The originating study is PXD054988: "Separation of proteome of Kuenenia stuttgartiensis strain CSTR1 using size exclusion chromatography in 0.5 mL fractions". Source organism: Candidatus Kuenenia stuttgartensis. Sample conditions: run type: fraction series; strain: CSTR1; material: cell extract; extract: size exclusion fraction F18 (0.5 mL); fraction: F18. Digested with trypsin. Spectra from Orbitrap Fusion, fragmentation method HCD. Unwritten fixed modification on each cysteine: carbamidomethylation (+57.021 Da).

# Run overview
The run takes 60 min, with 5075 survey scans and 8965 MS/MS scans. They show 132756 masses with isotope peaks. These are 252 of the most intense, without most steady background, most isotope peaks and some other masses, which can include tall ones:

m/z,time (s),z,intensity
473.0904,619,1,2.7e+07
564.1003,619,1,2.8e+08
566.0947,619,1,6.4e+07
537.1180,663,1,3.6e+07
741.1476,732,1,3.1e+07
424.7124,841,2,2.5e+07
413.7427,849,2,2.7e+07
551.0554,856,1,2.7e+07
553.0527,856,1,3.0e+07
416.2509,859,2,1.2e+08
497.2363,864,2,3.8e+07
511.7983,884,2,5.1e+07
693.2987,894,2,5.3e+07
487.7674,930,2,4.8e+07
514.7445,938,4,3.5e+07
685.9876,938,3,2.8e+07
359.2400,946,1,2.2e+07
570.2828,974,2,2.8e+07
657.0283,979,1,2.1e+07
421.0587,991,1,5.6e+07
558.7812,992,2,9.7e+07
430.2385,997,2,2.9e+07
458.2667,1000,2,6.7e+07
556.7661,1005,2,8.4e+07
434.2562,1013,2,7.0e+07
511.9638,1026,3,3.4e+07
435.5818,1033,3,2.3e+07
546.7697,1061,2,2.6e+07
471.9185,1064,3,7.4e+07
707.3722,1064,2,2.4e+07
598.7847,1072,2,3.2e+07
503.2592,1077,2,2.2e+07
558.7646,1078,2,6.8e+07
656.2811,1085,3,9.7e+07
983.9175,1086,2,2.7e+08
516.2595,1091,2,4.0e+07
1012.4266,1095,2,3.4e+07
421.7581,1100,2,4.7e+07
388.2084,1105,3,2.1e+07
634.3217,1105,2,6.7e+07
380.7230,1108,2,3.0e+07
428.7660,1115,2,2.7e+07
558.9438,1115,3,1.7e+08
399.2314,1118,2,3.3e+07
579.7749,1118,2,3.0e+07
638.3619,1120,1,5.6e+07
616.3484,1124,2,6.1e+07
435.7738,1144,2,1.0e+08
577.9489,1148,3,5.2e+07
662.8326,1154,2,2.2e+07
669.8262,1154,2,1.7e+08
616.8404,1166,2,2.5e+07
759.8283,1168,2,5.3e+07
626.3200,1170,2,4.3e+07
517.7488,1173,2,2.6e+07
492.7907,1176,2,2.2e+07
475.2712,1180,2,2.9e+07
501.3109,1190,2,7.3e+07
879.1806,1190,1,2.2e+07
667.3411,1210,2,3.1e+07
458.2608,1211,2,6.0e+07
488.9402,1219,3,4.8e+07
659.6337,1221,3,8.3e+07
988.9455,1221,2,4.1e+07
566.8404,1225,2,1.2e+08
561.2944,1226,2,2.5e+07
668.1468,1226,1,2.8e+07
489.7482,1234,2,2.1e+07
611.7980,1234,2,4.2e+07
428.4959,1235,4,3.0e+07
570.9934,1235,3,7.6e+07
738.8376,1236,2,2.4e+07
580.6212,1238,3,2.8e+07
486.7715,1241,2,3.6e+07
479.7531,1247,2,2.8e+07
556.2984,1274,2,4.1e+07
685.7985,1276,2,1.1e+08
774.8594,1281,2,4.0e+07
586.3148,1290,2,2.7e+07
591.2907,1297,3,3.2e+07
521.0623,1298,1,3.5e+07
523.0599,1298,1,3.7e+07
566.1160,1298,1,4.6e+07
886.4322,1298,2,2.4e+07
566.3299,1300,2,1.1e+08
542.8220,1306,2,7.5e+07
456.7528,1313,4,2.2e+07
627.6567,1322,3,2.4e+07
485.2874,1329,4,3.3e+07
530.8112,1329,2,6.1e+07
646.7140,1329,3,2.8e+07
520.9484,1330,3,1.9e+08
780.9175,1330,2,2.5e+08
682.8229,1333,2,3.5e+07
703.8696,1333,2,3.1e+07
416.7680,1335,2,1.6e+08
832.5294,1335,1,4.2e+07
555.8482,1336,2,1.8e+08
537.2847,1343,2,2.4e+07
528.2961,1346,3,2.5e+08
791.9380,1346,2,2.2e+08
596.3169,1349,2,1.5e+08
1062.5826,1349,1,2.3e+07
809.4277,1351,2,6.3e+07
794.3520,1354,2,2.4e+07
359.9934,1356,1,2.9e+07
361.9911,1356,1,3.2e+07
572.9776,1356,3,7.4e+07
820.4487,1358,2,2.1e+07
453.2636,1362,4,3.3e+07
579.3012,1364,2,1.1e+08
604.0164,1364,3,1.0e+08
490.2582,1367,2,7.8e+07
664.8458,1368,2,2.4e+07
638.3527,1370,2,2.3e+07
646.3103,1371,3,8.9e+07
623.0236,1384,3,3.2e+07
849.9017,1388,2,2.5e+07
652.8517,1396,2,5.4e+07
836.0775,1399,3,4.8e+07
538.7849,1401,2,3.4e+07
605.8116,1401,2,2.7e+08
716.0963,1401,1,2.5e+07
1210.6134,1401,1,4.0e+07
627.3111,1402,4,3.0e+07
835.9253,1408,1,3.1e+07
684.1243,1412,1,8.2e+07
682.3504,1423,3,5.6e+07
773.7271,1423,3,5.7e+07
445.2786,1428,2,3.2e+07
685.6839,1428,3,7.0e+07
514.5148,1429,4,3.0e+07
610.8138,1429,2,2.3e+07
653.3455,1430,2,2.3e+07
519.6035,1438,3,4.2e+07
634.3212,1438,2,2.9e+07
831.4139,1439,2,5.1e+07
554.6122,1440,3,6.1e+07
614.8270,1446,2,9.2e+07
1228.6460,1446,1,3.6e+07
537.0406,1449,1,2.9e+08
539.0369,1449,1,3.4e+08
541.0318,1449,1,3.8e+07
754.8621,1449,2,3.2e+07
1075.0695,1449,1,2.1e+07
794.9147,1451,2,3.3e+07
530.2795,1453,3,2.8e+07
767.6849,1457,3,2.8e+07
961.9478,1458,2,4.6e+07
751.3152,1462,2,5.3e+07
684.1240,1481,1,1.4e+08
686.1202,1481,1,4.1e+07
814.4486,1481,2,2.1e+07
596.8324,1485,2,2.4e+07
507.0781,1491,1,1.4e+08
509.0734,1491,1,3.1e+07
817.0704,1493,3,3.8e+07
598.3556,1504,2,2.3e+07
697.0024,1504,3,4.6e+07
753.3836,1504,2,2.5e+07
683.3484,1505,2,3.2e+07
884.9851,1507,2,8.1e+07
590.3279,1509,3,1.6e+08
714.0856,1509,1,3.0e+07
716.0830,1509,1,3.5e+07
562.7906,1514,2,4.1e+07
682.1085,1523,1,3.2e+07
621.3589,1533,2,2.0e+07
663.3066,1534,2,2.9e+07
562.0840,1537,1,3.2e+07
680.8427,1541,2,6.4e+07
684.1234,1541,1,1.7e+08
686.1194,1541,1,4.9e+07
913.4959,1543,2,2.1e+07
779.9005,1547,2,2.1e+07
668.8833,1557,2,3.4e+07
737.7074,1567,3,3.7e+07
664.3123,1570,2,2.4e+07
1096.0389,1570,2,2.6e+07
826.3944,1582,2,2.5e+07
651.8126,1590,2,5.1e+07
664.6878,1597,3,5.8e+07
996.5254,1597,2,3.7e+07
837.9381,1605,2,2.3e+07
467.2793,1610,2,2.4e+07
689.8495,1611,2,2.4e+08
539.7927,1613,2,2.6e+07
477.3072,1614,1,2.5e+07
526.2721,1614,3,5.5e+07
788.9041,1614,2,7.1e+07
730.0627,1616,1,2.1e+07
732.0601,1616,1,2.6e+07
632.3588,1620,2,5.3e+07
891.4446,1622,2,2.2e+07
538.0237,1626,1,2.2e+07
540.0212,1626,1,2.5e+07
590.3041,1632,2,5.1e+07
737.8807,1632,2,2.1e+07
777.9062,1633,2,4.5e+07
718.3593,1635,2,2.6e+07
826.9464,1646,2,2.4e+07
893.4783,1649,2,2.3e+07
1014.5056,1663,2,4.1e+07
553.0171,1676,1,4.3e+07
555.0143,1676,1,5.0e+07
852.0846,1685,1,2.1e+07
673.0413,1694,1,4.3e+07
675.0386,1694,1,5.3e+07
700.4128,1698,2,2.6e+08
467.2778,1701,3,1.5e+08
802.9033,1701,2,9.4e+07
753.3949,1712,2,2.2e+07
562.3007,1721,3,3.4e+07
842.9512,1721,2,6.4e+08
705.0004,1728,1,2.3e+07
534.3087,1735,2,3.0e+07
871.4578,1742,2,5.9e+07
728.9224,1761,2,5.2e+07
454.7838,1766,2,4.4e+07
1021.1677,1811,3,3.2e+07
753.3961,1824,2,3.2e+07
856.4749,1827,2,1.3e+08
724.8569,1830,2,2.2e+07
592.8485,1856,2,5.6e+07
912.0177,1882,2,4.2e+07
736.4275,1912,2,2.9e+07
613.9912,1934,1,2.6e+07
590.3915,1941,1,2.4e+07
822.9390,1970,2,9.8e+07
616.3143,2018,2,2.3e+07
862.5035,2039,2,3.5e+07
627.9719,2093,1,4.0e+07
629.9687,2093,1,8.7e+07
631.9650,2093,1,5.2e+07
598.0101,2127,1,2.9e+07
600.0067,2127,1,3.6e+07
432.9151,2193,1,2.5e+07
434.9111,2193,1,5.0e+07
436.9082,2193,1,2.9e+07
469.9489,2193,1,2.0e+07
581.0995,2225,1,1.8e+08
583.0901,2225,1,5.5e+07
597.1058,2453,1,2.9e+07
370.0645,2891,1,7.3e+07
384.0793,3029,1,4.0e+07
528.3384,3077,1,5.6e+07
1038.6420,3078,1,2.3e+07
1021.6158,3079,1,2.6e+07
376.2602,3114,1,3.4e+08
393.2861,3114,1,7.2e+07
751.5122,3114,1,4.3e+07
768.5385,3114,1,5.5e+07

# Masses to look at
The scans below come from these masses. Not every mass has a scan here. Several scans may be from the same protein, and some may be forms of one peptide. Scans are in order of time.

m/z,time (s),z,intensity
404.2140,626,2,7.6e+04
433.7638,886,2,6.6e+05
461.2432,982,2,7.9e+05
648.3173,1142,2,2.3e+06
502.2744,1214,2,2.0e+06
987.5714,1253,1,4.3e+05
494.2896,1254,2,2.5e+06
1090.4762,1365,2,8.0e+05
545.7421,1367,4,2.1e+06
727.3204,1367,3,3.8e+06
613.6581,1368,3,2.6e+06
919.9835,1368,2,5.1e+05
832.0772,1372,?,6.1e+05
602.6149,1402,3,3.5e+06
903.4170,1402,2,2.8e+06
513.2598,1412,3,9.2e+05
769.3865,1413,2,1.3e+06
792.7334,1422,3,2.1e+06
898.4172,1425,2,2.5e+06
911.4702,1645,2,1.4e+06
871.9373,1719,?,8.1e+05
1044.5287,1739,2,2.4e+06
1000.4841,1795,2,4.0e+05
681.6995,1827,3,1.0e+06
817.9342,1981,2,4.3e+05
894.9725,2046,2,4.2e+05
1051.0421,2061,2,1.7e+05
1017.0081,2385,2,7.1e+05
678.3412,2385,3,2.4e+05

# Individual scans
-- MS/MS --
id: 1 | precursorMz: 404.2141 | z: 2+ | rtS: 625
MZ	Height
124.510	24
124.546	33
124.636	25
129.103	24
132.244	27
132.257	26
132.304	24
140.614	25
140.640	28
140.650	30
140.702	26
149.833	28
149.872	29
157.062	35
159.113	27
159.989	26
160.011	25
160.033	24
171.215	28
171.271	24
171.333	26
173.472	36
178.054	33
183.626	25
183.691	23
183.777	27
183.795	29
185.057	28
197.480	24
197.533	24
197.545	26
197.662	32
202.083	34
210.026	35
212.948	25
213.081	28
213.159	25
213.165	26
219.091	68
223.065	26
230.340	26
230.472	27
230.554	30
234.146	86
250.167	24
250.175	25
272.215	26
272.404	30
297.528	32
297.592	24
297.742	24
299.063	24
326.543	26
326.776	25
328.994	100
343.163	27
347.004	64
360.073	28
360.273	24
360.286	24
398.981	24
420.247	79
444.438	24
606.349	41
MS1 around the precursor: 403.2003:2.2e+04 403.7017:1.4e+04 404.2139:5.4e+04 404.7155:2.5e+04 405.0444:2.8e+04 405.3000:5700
Matched peaks: -
Likeliest peptide: unassigned

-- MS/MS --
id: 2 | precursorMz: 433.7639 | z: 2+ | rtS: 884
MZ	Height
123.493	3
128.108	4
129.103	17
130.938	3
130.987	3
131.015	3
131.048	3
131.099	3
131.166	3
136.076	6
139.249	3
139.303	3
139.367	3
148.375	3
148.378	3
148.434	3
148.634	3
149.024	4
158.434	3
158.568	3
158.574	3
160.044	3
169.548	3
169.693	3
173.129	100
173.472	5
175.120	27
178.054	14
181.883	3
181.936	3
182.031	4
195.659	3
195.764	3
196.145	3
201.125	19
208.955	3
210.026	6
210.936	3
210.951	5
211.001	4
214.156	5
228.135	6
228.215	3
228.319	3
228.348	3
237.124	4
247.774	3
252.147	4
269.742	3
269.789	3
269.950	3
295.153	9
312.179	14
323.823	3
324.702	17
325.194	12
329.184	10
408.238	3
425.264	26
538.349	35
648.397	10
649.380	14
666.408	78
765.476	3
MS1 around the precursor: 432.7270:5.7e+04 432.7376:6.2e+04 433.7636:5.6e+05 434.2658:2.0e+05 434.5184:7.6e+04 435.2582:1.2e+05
Matched peaks: a_2 = 173.13 | y_1 = 175.12 | b_2 = 201.13 | internal VQ = 228.14 | y_2-NH3 = 295.15 | y_2 = 312.18 | y_5-NH3++ = 325.19 | b_3 = 329.18 | y_3-NH3 = 408.24 | y_3 = 425.26 | y_4 = 538.35 | y_5-NH3 = 649.38 | y_5 = 666.41 | y_6 = 765.48
Likeliest peptide: TVQIIHR 0.99
From: Thioredoxin reductase (trxB, Q1PXG5, Kuenenia stuttgartiensis)

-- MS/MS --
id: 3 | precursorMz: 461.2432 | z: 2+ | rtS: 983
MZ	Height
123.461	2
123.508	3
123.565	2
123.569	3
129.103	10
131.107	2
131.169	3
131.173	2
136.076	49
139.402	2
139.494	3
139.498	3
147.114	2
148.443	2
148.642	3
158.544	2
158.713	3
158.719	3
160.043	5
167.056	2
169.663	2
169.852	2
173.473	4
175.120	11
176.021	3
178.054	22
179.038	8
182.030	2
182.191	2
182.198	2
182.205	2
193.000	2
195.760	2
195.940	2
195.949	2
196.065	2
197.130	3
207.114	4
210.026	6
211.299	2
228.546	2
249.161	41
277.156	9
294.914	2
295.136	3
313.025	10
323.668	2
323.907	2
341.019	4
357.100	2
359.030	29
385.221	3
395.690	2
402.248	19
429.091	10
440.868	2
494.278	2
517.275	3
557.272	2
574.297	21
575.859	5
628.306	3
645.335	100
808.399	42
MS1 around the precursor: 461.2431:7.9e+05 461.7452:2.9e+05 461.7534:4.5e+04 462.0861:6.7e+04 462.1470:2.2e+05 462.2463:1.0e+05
Matched peaks: immonium Y = 136.08 | y_1 = 175.12 | a_2 = 249.16 | b_2 = 277.16 | y_3-NH3 = 385.22 | y_3 = 402.25 | y_4 = 517.28 | y_5-NH3 = 557.27 | y_5 = 574.30 | y_6-NH3 = 628.31 | y_6 = 645.34 | y_7 = 808.40
Likeliest peptide: IYAGDNLR 0.99
From: Putative bacteriochlorophyllide d C-12(1)-methyltransferase (KsCSTR_20980, Q1Q2X1, Kuenenia stuttgartiensis)

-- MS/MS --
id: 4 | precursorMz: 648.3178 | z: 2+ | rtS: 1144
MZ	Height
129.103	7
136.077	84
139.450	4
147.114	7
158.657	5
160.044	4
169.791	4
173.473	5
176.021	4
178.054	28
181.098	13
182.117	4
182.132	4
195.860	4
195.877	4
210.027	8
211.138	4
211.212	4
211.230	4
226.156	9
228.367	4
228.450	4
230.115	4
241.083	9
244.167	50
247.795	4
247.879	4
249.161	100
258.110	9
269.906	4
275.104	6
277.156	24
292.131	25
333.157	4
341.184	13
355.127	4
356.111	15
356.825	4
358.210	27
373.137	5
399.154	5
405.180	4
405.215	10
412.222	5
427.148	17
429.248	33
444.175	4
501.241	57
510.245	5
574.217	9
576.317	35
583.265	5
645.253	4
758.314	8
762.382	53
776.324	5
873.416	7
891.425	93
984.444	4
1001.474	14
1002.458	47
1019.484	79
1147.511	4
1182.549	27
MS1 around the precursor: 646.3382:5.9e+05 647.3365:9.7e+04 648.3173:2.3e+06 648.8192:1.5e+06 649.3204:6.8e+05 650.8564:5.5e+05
Matched peaks: y_1-H2O = 129.10 | immonium Y = 136.08 | y_1 = 147.11 | y_2-H2O = 226.16 | internal QE-CO = 230.12 | y_2 = 244.17 | a_2 = 249.16 | internal QE = 258.11 | b_2 = 277.16 | internal YQ = 292.13 | internal FAN = 333.16 | y_3-NH3 = 341.18 | internal QED-H2O = 355.13 | y_3 = 358.21 | internal QED = 373.14 | internal DAFA = 405.18 | b_3 = 405.22 | y_4-NH3 = 412.22 | y_4 = 429.25 | internal QEDA = 444.18 | y_9-H2O++ = 501.24 | y_9++ = 510.25 | y_5 = 576.32 | y_10-NH3++ = 583.27 | y_7 = 762.38 | y_8-H2O = 873.42 | y_8 = 891.43 | y_9-H2O = 1001.47 | y_9-NH3 = 1002.46 | y_9 = 1019.48 | y_10 = 1182.55
Likeliest peptide: IYQEDAFANPK 0.99
From: Thioredoxin reductase (trxB, Q1PXG5, Kuenenia stuttgartiensis)

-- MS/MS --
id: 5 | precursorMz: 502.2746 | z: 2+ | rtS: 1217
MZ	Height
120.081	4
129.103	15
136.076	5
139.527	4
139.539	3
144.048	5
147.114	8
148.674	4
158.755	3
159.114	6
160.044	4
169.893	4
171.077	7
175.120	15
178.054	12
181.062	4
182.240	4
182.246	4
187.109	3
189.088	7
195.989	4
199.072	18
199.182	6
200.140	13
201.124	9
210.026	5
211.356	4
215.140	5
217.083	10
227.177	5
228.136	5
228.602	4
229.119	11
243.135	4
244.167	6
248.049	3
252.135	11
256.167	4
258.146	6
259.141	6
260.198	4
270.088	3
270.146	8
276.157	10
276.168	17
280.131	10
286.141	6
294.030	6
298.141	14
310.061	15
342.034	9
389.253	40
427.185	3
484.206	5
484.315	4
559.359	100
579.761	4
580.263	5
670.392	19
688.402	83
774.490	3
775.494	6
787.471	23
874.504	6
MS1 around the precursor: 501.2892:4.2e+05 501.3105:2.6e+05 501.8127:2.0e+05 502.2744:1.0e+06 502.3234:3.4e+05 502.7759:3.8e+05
Matched peaks: internal SV-CO = 159.11 | y_1 = 175.12 | internal SV = 187.11 | a_2 = 189.09 | b_2-H2O = 199.07 | internal II-CO = 199.18 | internal VE-CO = 201.12 | internal IT = 215.14 | b_2 = 217.08 | internal II = 227.18 | internal VE = 229.12 | y_2-NH3 = 259.14 | y_2 = 276.17 | internal VEG = 286.14 | b_3-H2O = 298.14 | y_3 = 389.25 | b_4-H2O = 427.19 | b_5-H2O = 484.21 | y_5 = 559.36 | y_6-H2O = 670.39 | y_6 = 688.40 | y_7 = 787.47 | y_8 = 874.50
Likeliest peptide: ESVEGIITR 0.99
From: Thioredoxin reductase (trxB, Q1PXG5, Kuenenia stuttgartiensis)

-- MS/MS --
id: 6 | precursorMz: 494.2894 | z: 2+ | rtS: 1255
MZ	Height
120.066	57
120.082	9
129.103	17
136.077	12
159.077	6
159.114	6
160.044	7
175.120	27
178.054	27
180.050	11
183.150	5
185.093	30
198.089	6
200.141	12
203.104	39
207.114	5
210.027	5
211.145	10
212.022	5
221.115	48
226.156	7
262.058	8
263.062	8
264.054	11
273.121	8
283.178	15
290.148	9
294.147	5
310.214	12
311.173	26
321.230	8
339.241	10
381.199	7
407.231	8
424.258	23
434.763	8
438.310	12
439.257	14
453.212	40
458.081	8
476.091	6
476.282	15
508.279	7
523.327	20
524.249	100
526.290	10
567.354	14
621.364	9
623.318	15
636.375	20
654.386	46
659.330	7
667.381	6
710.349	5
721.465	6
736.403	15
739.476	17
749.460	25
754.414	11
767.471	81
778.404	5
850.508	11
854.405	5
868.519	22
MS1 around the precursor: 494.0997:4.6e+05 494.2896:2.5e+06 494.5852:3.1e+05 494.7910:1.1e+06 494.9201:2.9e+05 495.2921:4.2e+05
Matched peaks: y_1 = 120.07 | y_2-H2O = 203.10 | b_4-NH3++ = 211.15 | y_2 = 221.12 | b_2 = 226.16 | internal PLV = 310.21 | b_3-H2O = 321.23 | b_3 = 339.24 | b_8++ = 434.76 | b_4 = 438.31 | internal PLVE = 439.26 | internal PLVES = 526.29 | b_5 = 567.35 | b_6-H2O = 636.38 | b_6 = 654.39 | a_7 = 739.48 | b_7-H2O = 749.46 | b_7 = 767.47 | b_8-H2O = 850.51 | b_8 = 868.52
Likeliest peptide: KPLVESITT 0.99
From: Putative bacteriochlorophyllide d C-12(1)-methyltransferase (KsCSTR_20980, Q1Q2X1, Kuenenia stuttgartiensis)

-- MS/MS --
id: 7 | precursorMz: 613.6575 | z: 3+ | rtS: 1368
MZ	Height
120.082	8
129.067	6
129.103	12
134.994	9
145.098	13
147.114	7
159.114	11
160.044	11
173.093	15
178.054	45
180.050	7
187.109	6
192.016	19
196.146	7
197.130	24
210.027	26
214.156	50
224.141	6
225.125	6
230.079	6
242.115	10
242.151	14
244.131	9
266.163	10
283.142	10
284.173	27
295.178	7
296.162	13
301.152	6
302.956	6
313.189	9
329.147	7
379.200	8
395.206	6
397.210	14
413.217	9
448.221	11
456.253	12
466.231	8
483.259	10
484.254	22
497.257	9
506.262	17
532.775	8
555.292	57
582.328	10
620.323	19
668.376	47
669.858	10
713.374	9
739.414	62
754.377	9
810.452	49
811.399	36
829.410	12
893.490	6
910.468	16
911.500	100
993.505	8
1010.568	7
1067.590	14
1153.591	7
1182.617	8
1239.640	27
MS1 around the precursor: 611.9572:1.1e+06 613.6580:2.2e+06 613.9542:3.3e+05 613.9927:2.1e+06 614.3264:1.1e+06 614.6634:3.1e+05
Matched peaks: y_1-H2O = 129.10 | internal AT-CO = 145.10 | y_1 = 147.11 | internal SV-CO = 159.11 | internal AT = 173.09 | internal SV = 187.11 | a_2 = 214.16 | b_2-H2O = 224.14 | b_2-NH3 = 225.13 | internal GDG = 230.08 | b_2 = 242.15 | internal SVG = 244.13 | y_2-H2O = 266.16 | y_2 = 284.17 | b_3-H2O = 295.18 | b_3-NH3 = 296.16 | b_3 = 313.19 | internal VGDG = 329.15 | y_3-H2O = 395.21 | b_4-NH3 = 397.21 | y_3 = 413.22 | y_9++ = 456.25 | b_5-H2O = 483.26 | y_4 = 484.25 | y_5 = 555.29 | b_6-H2O = 582.33 | y_13++ = 620.32 | y_6 = 668.38 | y_14++ = 669.86 | y_15++ = 713.37 | y_7 = 739.41 | b_8-H2O = 754.38 | y_8 = 810.45 | b_9-H2O = 811.40 | b_9 = 829.41 | y_9-H2O = 893.49 | b_10-H2O = 910.47 | y_9 = 911.50 | y_10 = 1010.57 | y_11 = 1067.59 | b_13-H2O = 1153.59 | y_12 = 1182.62 | y_13 = 1239.64
Likeliest peptide: QIATSVGDGVTAAIAAEHK 0.99
From: Thioredoxin reductase (trxB, Q1PXG5, Kuenenia stuttgartiensis)

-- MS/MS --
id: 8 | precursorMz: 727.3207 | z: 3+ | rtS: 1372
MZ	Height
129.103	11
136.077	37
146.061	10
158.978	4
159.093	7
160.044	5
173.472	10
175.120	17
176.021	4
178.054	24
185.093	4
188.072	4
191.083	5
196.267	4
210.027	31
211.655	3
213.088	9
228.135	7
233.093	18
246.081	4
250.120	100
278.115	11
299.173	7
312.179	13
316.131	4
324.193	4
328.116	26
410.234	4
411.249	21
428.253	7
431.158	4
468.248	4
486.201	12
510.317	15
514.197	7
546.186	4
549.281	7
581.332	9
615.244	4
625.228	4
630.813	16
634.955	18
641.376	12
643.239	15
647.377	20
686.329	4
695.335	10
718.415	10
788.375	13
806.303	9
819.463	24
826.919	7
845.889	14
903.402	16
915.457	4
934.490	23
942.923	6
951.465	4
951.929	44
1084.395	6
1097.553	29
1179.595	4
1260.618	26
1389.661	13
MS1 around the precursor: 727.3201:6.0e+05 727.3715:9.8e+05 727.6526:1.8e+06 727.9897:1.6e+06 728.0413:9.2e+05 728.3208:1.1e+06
Matched peaks: immonium Y = 136.08 | immonium W = 159.09 | y_1 = 175.12 | internal PD-CO = 185.09 | internal PD = 213.09 | a_2 = 250.12 | b_2 = 278.12 | y_2 = 312.18 | internal WE = 316.13 | y_5++ = 324.19 | internal PDD = 328.12 | y_7++ = 410.23 | y_3 = 411.25 | internal DWE = 431.16 | y_4 = 510.32 | internal PDDW = 514.20 | internal DDWE = 546.19 | y_9++ = 549.28 | y_10++ = 630.81 | y_15+++ = 634.96 | internal PDDWE = 643.24 | y_5 = 647.38 | y_11-H2O++ = 686.33 | y_11++ = 695.34 | y_6 = 718.42 | y_12++ = 788.38 | internal PDDWEY = 806.30 | y_7 = 819.46 | y_13++ = 845.89 | y_14++ = 903.40 | y_8 = 934.49 | y_15-H2O++ = 942.92 | y_15++ = 951.93 | y_9 = 1097.55 | y_10 = 1260.62 | y_11 = 1389.66
Likeliest peptide: NYPDDWEYYDTAHVVHR 0.99
From: Putative bacteriochlorophyllide d C-12(1)-methyltransferase (KsCSTR_20980, Q1Q2X1, Kuenenia stuttgartiensis)

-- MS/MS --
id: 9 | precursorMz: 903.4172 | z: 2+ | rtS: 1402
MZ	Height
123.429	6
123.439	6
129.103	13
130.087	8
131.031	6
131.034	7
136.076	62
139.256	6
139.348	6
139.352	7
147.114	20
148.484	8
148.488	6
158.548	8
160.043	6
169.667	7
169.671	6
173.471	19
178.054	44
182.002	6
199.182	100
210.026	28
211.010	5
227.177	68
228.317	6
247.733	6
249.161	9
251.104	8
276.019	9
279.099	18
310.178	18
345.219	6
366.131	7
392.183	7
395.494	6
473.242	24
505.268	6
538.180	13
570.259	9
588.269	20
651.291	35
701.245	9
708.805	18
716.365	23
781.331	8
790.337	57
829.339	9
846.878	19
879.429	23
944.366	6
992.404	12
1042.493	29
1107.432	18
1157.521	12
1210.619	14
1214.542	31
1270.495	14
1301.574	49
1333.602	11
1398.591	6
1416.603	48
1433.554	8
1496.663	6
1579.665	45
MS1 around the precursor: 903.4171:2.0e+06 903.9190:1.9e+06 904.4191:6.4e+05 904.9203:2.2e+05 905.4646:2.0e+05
Matched peaks: y_1-H2O = 129.10 | y_1-NH3 = 130.09 | immonium Y = 136.08 | y_1 = 147.11 | a_2 = 199.18 | b_2 = 227.18 | internal YD-CO = 251.10 | internal YD = 279.10 | y_2 = 310.18 | internal YDS = 366.13 | internal LYD = 392.18 | y_3 = 473.24 | b_4 = 505.27 | y_4-H2O = 570.26 | y_4 = 588.27 | y_10++ = 651.29 | y_11++ = 708.81 | y_5 = 716.37 | y_12-H2O++ = 781.33 | y_12++ = 790.34 | y_13++ = 846.88 | y_6 = 879.43 | y_7 = 1042.49 | y_8 = 1157.52 | y_9 = 1214.54 | y_10 = 1301.57 | b_11 = 1333.60 | y_11-H2O = 1398.59 | y_11 = 1416.60 | b_12 = 1496.66 | y_12 = 1579.67
Likeliest peptide: LLYDSGDYYKDYYK 0.99
From: Putative bacteriochlorophyllide d C-12(1)-methyltransferase (KsCSTR_20980, Q1Q2X1, Kuenenia stuttgartiensis)

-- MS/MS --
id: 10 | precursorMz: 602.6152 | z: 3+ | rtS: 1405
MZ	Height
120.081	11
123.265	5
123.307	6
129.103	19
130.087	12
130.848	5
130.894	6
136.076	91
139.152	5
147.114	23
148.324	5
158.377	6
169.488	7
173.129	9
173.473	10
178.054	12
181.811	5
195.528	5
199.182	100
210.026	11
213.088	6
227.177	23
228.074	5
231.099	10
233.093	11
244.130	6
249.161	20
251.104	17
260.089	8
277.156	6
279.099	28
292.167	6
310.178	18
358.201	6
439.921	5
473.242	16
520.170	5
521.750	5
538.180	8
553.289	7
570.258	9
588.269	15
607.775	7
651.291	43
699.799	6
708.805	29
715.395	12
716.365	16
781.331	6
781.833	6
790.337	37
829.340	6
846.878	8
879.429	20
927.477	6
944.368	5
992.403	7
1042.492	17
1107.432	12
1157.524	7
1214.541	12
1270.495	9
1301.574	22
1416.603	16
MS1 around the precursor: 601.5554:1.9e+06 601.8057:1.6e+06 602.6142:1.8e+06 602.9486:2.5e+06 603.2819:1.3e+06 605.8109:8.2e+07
Same neutral mass as scan 9, at another charge and at about the same time. The peaks in common include scan 9's y_8, y_9, y_10, y_10++, y_11, y_11++, y_12++ and y_13++.
Matched peaks: y_1-H2O = 129.10 | y_1-NH3 = 130.09 | immonium Y = 136.08 | y_1 = 147.11 | a_2 = 199.18 | b_2 = 227.18 | internal KD = 244.13 | internal LY-CO = 249.16 | internal YD-CO = 251.10 | internal DSG = 260.09 | internal LY = 277.16 | internal YD = 279.10 | y_2-H2O = 292.17 | y_2 = 310.18 | y_3 = 473.24 | y_7++ = 521.75 | y_4-H2O = 570.26 | y_4 = 588.27 | y_9++ = 607.78 | y_10++ = 651.29 | y_11-H2O++ = 699.80 | y_11++ = 708.81 | y_5 = 716.37 | y_12-H2O++ = 781.33 | y_12-H2O++ isotope = 781.83 | y_12++ = 790.34 | y_13++ = 846.88 | y_6 = 879.43 | y_7 = 1042.49 | y_8 = 1157.52 | y_9 = 1214.54 | y_10 = 1301.57 | y_11 = 1416.60
Likeliest peptide: LLYDSGDYYKDYYK 0.99
From: Putative bacteriochlorophyllide d C-12(1)-methyltransferase (KsCSTR_20980, Q1Q2X1, Kuenenia stuttgartiensis)

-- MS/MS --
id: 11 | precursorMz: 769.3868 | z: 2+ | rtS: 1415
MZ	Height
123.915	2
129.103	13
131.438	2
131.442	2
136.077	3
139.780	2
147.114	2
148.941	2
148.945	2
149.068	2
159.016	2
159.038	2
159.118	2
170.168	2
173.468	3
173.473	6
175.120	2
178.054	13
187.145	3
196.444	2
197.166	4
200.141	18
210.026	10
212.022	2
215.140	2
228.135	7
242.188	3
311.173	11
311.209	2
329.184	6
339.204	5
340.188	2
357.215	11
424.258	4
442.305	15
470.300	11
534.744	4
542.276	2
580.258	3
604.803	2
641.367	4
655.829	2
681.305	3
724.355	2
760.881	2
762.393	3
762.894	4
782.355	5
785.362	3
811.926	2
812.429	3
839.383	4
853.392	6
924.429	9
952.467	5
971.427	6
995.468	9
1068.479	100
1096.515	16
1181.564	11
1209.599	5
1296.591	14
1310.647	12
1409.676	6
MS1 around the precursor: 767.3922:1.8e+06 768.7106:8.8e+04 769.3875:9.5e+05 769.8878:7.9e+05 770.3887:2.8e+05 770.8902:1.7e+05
Matched peaks: immonium Y = 136.08 | y_1 = 175.12 | b_2 = 242.19 | b_3-H2O = 339.20 | b_3-NH3 = 340.19 | b_3 = 357.22 | a_4 = 442.31 | b_4 = 470.30 | y_9++ = 534.74 | y_4 = 542.28 | p-NH3++ = 760.88 | y_6 = 785.36 | y_8 = 971.43 | y_9 = 1068.48 | y_10 = 1181.56 | y_11 = 1296.59 | y_12 = 1409.68
Likeliest peptide: KLDIPGENEFYGR 0.99
From: Thioredoxin reductase (trxB, Q1PXG5, Kuenenia stuttgartiensis)

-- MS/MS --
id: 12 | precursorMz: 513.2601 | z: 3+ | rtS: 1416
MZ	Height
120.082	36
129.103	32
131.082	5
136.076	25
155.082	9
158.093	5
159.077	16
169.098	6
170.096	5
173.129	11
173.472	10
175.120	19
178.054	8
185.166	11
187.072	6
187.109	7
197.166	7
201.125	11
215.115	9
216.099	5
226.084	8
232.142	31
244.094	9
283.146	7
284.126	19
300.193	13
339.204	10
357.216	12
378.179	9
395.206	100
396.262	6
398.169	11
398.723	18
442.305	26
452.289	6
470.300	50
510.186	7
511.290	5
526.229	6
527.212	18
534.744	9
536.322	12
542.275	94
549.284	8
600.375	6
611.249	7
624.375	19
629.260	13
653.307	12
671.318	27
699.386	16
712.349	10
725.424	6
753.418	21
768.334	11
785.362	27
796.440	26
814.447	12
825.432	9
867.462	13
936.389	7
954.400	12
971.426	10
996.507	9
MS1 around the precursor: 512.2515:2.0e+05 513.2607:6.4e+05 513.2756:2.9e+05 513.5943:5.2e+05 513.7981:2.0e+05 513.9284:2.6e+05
The same neutral mass as scan 11, in a different charge state and at about the same time. Shared peaks include that scan's b_3, b_4, y_1, y_4, y_6, y_8 and y_9++.
Matched peaks: immonium F = 120.08 | immonium Y = 136.08 | internal PG = 155.08 | y_1-NH3 = 158.09 | internal GE-CO = 159.08 | y_1 = 175.12 | internal GE = 187.07 | y_2-NH3 = 215.12 | internal EN-CO = 216.10 | internal EN-H2O = 226.08 | y_2 = 232.14 | internal EN = 244.09 | internal PGE = 284.13 | b_3-H2O = 339.20 | b_3 = 357.22 | y_3-NH3 = 378.18 | y_3 = 395.21 | internal PGEN = 398.17 | a_4 = 442.31 | b_4-H2O = 452.29 | b_4 = 470.30 | y_9-NH3++ = 526.23 | internal PGENE = 527.21 | y_9++ = 534.74 | y_4 = 542.28 | b_6 = 624.38 | y_5-H2O = 653.31 | y_5 = 671.32 | a_7 = 725.42 | b_7 = 753.42 | y_6-NH3 = 768.33 | y_6 = 785.36 | b_8 = 867.46 | y_8-NH3 = 954.40 | y_8 = 971.43 | b_9 = 996.51
Likeliest peptide: KLDIPGENEFYGR 0.99
From: Thioredoxin reductase (trxB, Q1PXG5, Kuenenia stuttgartiensis)

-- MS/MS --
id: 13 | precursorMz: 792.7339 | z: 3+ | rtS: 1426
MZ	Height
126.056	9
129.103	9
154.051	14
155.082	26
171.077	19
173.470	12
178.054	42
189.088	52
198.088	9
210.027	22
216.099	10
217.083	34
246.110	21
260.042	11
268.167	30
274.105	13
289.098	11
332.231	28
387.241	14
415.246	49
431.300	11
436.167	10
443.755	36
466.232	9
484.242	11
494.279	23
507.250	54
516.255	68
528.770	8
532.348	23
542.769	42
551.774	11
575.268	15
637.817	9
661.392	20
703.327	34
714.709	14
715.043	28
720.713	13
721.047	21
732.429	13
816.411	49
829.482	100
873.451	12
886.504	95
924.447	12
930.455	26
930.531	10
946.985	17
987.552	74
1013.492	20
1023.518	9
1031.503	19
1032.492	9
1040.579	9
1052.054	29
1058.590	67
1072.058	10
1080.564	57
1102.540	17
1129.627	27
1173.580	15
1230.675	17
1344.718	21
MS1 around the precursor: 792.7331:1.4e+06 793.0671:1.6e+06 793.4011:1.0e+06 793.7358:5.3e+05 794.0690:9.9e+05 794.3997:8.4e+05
Matched peaks: -
Likeliest peptide: no confident match

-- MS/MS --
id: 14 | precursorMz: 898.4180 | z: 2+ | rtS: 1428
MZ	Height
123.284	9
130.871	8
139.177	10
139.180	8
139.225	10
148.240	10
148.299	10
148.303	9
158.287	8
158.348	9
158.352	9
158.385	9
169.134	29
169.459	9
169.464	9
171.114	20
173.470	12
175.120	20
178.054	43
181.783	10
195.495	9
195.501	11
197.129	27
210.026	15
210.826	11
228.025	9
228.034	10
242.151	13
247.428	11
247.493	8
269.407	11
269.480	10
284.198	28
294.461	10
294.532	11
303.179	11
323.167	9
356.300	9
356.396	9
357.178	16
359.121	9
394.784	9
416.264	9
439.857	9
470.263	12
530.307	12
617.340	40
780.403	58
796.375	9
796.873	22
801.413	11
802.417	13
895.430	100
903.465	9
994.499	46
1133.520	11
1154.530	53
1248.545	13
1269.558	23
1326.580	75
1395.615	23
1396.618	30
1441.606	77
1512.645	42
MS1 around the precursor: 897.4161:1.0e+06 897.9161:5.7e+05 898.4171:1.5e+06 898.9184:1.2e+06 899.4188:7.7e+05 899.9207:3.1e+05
Matched peaks: b_2 = 171.11 | y_1 = 175.12 | internal LQ = 242.15 | b_3 = 284.20 | y_2 = 303.18 | internal GIAD = 357.18 | internal ADGD = 359.12 | y_3 = 416.26 | b_5 = 470.26 | y_4 = 530.31 | y_5 = 617.34 | y_6 = 780.40 | y_7 = 895.43 | y_8 = 994.50 | y_9 = 1154.53 | y_10 = 1269.56 | y_11 = 1326.58 | y_12 = 1441.61 | y_13 = 1512.65
Likeliest peptide: IGIADGDCVDYSNLQR 0.99
From: Molybdopterin-synthase adenylyltransferase (moeB, Q1PV71, Kuenenia stuttgartiensis)

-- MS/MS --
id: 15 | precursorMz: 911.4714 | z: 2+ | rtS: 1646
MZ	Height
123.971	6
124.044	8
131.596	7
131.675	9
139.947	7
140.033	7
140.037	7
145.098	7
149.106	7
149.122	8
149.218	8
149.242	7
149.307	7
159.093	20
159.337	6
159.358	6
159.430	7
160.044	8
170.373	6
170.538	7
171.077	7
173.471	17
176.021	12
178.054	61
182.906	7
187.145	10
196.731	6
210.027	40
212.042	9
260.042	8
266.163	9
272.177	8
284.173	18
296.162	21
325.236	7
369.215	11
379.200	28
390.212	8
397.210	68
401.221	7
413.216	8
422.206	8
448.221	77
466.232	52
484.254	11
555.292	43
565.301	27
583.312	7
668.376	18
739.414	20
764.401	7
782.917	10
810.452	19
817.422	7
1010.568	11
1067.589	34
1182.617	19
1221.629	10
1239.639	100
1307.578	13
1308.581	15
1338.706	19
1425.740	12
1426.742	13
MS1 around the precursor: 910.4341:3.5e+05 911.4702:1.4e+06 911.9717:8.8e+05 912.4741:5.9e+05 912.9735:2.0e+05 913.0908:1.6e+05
Against scan 7, this peptide measures about 17.02 Da lighter. Recurring here: scan 7's y_5, y_6, y_7, y_8, y_10, y_11, y_12 and y_13. Shifted by that mass: that scan's b_3 to 296.16.
Matched peaks: y_2-H2O = 266.16 | y_2 = 284.17 | b_3 = 296.16 | a_4 = 369.22 | b_4-H2O = 379.20 | b_4 = 397.21 | y_3 = 413.22 | b_5-H2O = 466.23 | y_4 = 484.25 | y_5 = 555.29 | b_6-H2O = 565.30 | b_6 = 583.31 | y_6 = 668.38 | y_7 = 739.41 | y_8 = 810.45 | y_10 = 1010.57 | y_11 = 1067.59 | y_12 = 1182.62 | y_13-H2O = 1221.63 | y_13 = 1239.64 | b_15 = 1338.71 | y_15 = 1425.74 | y_15 isotope = 1426.74
Likeliest peptide: (-17.03)-QIATSVGDGVTAAIAAEHK 0.99
From: Thioredoxin reductase (trxB, Q1PXG5, Kuenenia stuttgartiensis)

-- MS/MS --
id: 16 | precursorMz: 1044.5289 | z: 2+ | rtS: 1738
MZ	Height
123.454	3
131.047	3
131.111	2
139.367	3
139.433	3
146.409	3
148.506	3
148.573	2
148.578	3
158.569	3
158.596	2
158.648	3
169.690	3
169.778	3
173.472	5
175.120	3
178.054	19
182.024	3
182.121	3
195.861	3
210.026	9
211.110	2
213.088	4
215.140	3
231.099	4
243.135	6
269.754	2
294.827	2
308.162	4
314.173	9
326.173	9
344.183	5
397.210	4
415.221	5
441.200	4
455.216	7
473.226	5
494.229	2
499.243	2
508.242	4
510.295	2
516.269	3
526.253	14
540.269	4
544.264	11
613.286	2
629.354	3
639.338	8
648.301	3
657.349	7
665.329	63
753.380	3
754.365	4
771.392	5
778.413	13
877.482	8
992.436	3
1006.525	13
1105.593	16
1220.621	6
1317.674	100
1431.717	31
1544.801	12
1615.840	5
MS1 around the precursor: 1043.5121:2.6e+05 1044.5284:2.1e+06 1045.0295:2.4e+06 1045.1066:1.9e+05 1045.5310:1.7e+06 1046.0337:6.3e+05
Matched peaks: y_1 = 175.12 | b_2-H2O = 213.09 | internal TL = 215.14 | b_2 = 231.10 | internal LE = 243.14 | internal LEA = 314.17 | b_3-H2O = 326.17 | b_3 = 344.18 | internal TLEA = 415.22 | internal PDVE = 441.20 | b_4-H2O = 455.22 | b_4 = 473.23 | a_5 = 516.27 | b_5-H2O = 526.25 | internal PDVEV = 540.27 | b_5 = 544.26 | a_6 = 629.35 | b_6-H2O = 639.34 | y_5-NH3 = 648.30 | b_6 = 657.35 | y_5 = 665.33 | b_7-H2O = 753.38 | b_7-NH3 = 754.37 | b_7 = 771.39 | y_6 = 778.41 | y_7 = 877.48 | y_8 = 1006.53 | y_9 = 1105.59 | y_10 = 1220.62 | y_11 = 1317.67 | y_12 = 1431.72 | y_13 = 1544.80 | y_14 = 1615.84
Likeliest peptide: ETLEALNPDVEVIPYTER 0.99
From: Molybdopterin-synthase adenylyltransferase (moeB, Q1PV71, Kuenenia stuttgartiensis)

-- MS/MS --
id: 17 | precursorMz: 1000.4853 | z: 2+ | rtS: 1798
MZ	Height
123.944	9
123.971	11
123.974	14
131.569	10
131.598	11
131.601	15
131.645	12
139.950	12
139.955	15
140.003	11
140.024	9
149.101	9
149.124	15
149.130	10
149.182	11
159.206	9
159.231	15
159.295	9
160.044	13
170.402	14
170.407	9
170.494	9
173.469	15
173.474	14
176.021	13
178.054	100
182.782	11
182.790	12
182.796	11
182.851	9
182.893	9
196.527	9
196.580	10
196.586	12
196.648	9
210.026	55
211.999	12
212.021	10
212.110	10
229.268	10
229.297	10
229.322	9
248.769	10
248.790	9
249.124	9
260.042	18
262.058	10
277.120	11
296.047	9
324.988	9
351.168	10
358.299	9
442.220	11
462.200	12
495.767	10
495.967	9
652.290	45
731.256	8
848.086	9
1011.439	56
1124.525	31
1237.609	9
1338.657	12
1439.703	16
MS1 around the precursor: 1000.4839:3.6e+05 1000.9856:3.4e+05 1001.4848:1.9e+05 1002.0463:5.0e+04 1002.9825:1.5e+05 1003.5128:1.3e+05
Matched peaks: a_2 = 249.12 | b_2 = 277.12 | b_4 = 462.20 | y_5 = 652.29 | y_8 = 1011.44 | y_9 = 1124.53 | y_10 = 1237.61 | y_11 = 1338.66 | y_12 = 1439.70
Likeliest peptide: FEGQVTTILPFDGPCYR 0.99
From: Molybdopterin-synthase adenylyltransferase (moeB, Q1PV71, Kuenenia stuttgartiensis)

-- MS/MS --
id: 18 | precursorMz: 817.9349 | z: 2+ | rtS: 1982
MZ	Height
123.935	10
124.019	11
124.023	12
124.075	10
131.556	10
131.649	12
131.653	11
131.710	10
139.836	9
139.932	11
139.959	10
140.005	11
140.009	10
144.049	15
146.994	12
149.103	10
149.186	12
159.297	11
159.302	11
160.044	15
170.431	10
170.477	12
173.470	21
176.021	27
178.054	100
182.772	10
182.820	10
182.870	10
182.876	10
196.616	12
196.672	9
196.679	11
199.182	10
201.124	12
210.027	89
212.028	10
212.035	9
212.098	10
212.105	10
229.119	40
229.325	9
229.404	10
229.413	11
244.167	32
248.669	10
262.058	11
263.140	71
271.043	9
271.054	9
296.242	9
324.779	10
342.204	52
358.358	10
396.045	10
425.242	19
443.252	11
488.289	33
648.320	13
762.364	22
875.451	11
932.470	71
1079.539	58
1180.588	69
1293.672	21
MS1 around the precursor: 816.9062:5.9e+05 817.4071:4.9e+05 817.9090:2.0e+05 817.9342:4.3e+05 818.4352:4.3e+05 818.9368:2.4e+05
Matched peaks: a_2 = 201.12 | b_2 = 229.12 | y_2 = 244.17 | b_3 = 342.20 | internal DILT = 443.25 | y_4 = 488.29 | y_5 = 648.32 | y_6 = 762.36 | y_7 = 875.45 | y_8 = 932.47 | y_9 = 1079.54 | y_10 = 1180.59 | y_11 = 1293.67
Likeliest peptide: IDILTFGINCPFPK 0.99
From: Putative bacteriochlorophyllide d C-12(1)-methyltransferase (KsCSTR_20980, Q1Q2X1, Kuenenia stuttgartiensis)

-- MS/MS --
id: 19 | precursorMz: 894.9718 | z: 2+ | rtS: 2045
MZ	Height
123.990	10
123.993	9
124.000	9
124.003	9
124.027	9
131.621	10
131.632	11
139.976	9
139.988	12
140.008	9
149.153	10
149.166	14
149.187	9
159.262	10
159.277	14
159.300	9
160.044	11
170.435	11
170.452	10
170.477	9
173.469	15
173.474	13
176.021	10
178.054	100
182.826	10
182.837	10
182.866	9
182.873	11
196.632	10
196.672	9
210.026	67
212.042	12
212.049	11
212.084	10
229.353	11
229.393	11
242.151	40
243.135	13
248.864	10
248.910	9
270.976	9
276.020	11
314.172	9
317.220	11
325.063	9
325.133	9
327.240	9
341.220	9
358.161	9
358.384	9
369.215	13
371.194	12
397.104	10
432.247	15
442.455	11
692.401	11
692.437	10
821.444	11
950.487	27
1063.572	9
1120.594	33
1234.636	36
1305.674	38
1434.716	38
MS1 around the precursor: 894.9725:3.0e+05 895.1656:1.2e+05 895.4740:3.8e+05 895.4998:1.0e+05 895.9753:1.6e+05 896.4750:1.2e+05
Matched peaks: b_3 = 242.15 | internal IEA = 314.17 | y_3 = 317.22 | y_4 = 432.25 | y_6 = 692.40 | y_7 = 821.44 | y_8 = 950.49 | y_9 = 1063.57 | y_10 = 1120.59 | y_11 = 1234.64 | y_12 = 1305.67 | y_13 = 1434.72
Likeliest peptide: AGIIEANGLEEFIDGIK 0.99
From: Similar to acetyl-CoA synthetase (ADP-forming) alpha subunit (acs, Q1PVJ0, Kuenenia stuttgartiensis)

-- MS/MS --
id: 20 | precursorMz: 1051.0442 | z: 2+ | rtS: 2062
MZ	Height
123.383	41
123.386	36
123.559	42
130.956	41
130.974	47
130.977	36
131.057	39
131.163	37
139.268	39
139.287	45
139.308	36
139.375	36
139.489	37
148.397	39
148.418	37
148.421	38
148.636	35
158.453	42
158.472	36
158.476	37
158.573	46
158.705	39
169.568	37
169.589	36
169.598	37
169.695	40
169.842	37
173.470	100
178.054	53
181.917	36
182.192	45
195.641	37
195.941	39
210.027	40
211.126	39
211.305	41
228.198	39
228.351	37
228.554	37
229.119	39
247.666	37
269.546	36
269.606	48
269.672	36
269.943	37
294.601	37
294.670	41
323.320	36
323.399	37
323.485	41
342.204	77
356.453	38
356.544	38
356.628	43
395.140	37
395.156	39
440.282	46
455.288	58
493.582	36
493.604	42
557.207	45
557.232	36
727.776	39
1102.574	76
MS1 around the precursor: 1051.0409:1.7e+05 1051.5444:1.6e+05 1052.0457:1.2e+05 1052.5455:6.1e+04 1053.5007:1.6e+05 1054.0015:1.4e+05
Matched peaks: -
Likeliest peptide: unknown

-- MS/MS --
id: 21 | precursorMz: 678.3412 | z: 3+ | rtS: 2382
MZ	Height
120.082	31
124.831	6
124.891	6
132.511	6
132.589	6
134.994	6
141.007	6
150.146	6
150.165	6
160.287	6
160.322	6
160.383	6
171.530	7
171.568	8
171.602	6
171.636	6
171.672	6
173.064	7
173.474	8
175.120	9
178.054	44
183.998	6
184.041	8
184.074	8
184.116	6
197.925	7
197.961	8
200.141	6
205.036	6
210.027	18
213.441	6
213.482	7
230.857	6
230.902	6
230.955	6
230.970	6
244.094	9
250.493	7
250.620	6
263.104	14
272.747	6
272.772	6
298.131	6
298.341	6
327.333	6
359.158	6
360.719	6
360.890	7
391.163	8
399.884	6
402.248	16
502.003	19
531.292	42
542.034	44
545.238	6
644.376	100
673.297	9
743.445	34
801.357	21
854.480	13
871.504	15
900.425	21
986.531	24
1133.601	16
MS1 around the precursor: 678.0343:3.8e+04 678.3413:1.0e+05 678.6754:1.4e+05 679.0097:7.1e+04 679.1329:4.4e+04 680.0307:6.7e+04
Matched peaks: immonium F = 120.08 | y_1 = 175.12 | internal DQ = 244.09 | internal FD = 263.10 | b_4 = 359.16 | internal FDQ = 391.16 | y_3 = 402.25 | y_4 = 531.29 | b_5 = 545.24 | y_5 = 644.38 | b_6 = 673.30 | y_6 = 743.45 | b_7 = 801.36 | y_7-NH3 = 854.48 | y_7 = 871.50 | b_8 = 900.43 | y_8 = 986.53 | y_9 = 1133.60
Likeliest peptide: VGSDWQQVFDQVLENLR 0.99
From: Putative bacteriochlorophyllide d C-12(1)-methyltransferase (KsCSTR_20980, Q1Q2X1, Kuenenia stuttgartiensis)

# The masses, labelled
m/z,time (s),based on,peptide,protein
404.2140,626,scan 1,unknown,-
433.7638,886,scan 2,TVQIIHR,trxB
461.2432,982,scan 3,IYAGDNLR,Putative bacteriochlorophyllide d C-12(1)-methyltransferase (Q1Q2X1)
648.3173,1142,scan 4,IYQEDAFANPK,trxB
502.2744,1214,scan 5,ESVEGIITR,trxB
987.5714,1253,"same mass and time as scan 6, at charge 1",KPLVESITT,Putative bacteriochlorophyllide d C-12(1)-methyltransferase (Q1Q2X1)
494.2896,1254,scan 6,KPLVESITT,Putative bacteriochlorophyllide d C-12(1)-methyltransferase (Q1Q2X1)
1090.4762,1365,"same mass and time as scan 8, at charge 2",NYPDDWEYYDTAHVVHR,Putative bacteriochlorophyllide d C-12(1)-methyltransferase (Q1Q2X1)
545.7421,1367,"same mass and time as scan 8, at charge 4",NYPDDWEYYDTAHVVHR,Putative bacteriochlorophyllide d C-12(1)-methyltransferase (Q1Q2X1)
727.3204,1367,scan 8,NYPDDWEYYDTAHVVHR,Putative bacteriochlorophyllide d C-12(1)-methyltransferase (Q1Q2X1)
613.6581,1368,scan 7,QIATSVGDGVTAAIAAEHK,trxB
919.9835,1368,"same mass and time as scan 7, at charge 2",QIATSVGDGVTAAIAAEHK,trxB
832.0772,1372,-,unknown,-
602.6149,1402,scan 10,LLYDSGDYYKDYYK,Putative bacteriochlorophyllide d C-12(1)-methyltransferase (Q1Q2X1)
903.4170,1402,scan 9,LLYDSGDYYKDYYK,Putative bacteriochlorophyllide d C-12(1)-methyltransferase (Q1Q2X1)
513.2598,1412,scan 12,KLDIPGENEFYGR,trxB
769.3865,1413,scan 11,KLDIPGENEFYGR,trxB
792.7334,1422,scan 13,unknown,-
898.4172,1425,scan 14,IGIADGDCVDYSNLQR,moeB
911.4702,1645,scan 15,(-17.03)-QIATSVGDGVTAAIAAEHK,trxB
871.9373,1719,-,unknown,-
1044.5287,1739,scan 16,ETLEALNPDVEVIPYTER,moeB
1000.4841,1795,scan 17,FEGQVTTILPFDGPCYR,moeB
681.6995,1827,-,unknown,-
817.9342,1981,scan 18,IDILTFGINCPFPK,Putative bacteriochlorophyllide d C-12(1)-methyltransferase (Q1Q2X1)
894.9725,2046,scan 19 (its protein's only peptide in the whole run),AGIIEANGLEEFIDGIK,acs (rests on one peptide)
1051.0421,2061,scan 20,unknown,-
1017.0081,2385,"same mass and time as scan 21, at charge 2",VGSDWQQVFDQVLENLR,Putative bacteriochlorophyllide d C-12(1)-methyltransferase (Q1Q2X1)
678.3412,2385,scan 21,VGSDWQQVFDQVLENLR,Putative bacteriochlorophyllide d C-12(1)-methyltransferase (Q1Q2X1)

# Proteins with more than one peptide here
- Scans 2, 4, 5, 7, 11, 12 and 15: 5 peptides of Thioredoxin reductase (trxB, Q1PXG5, Kuenenia stuttgartiensis). These scans cover residues 117-129, 169-175, 184-194, 210-218 and 284-302 of its 314 residues.
- Scans 3, 6, 8, 9, 10, 18 and 21: 6 peptides of Putative bacteriochlorophyllide d C-12(1)-methyltransferase (KsCSTR_20980, Q1Q2X1, Kuenenia stuttgartiensis). These scans cover residues 344-357, 374-390, 410-417, 439-469 and 478-486 of its 486 residues.
- Scans 14, 16 and 17: 3 peptides of Molybdopterin-synthase adenylyltransferase (moeB, Q1PV71, Kuenenia stuttgartiensis). These scans cover residues 59-74, 93-110 and 158-174 of its 269 residues.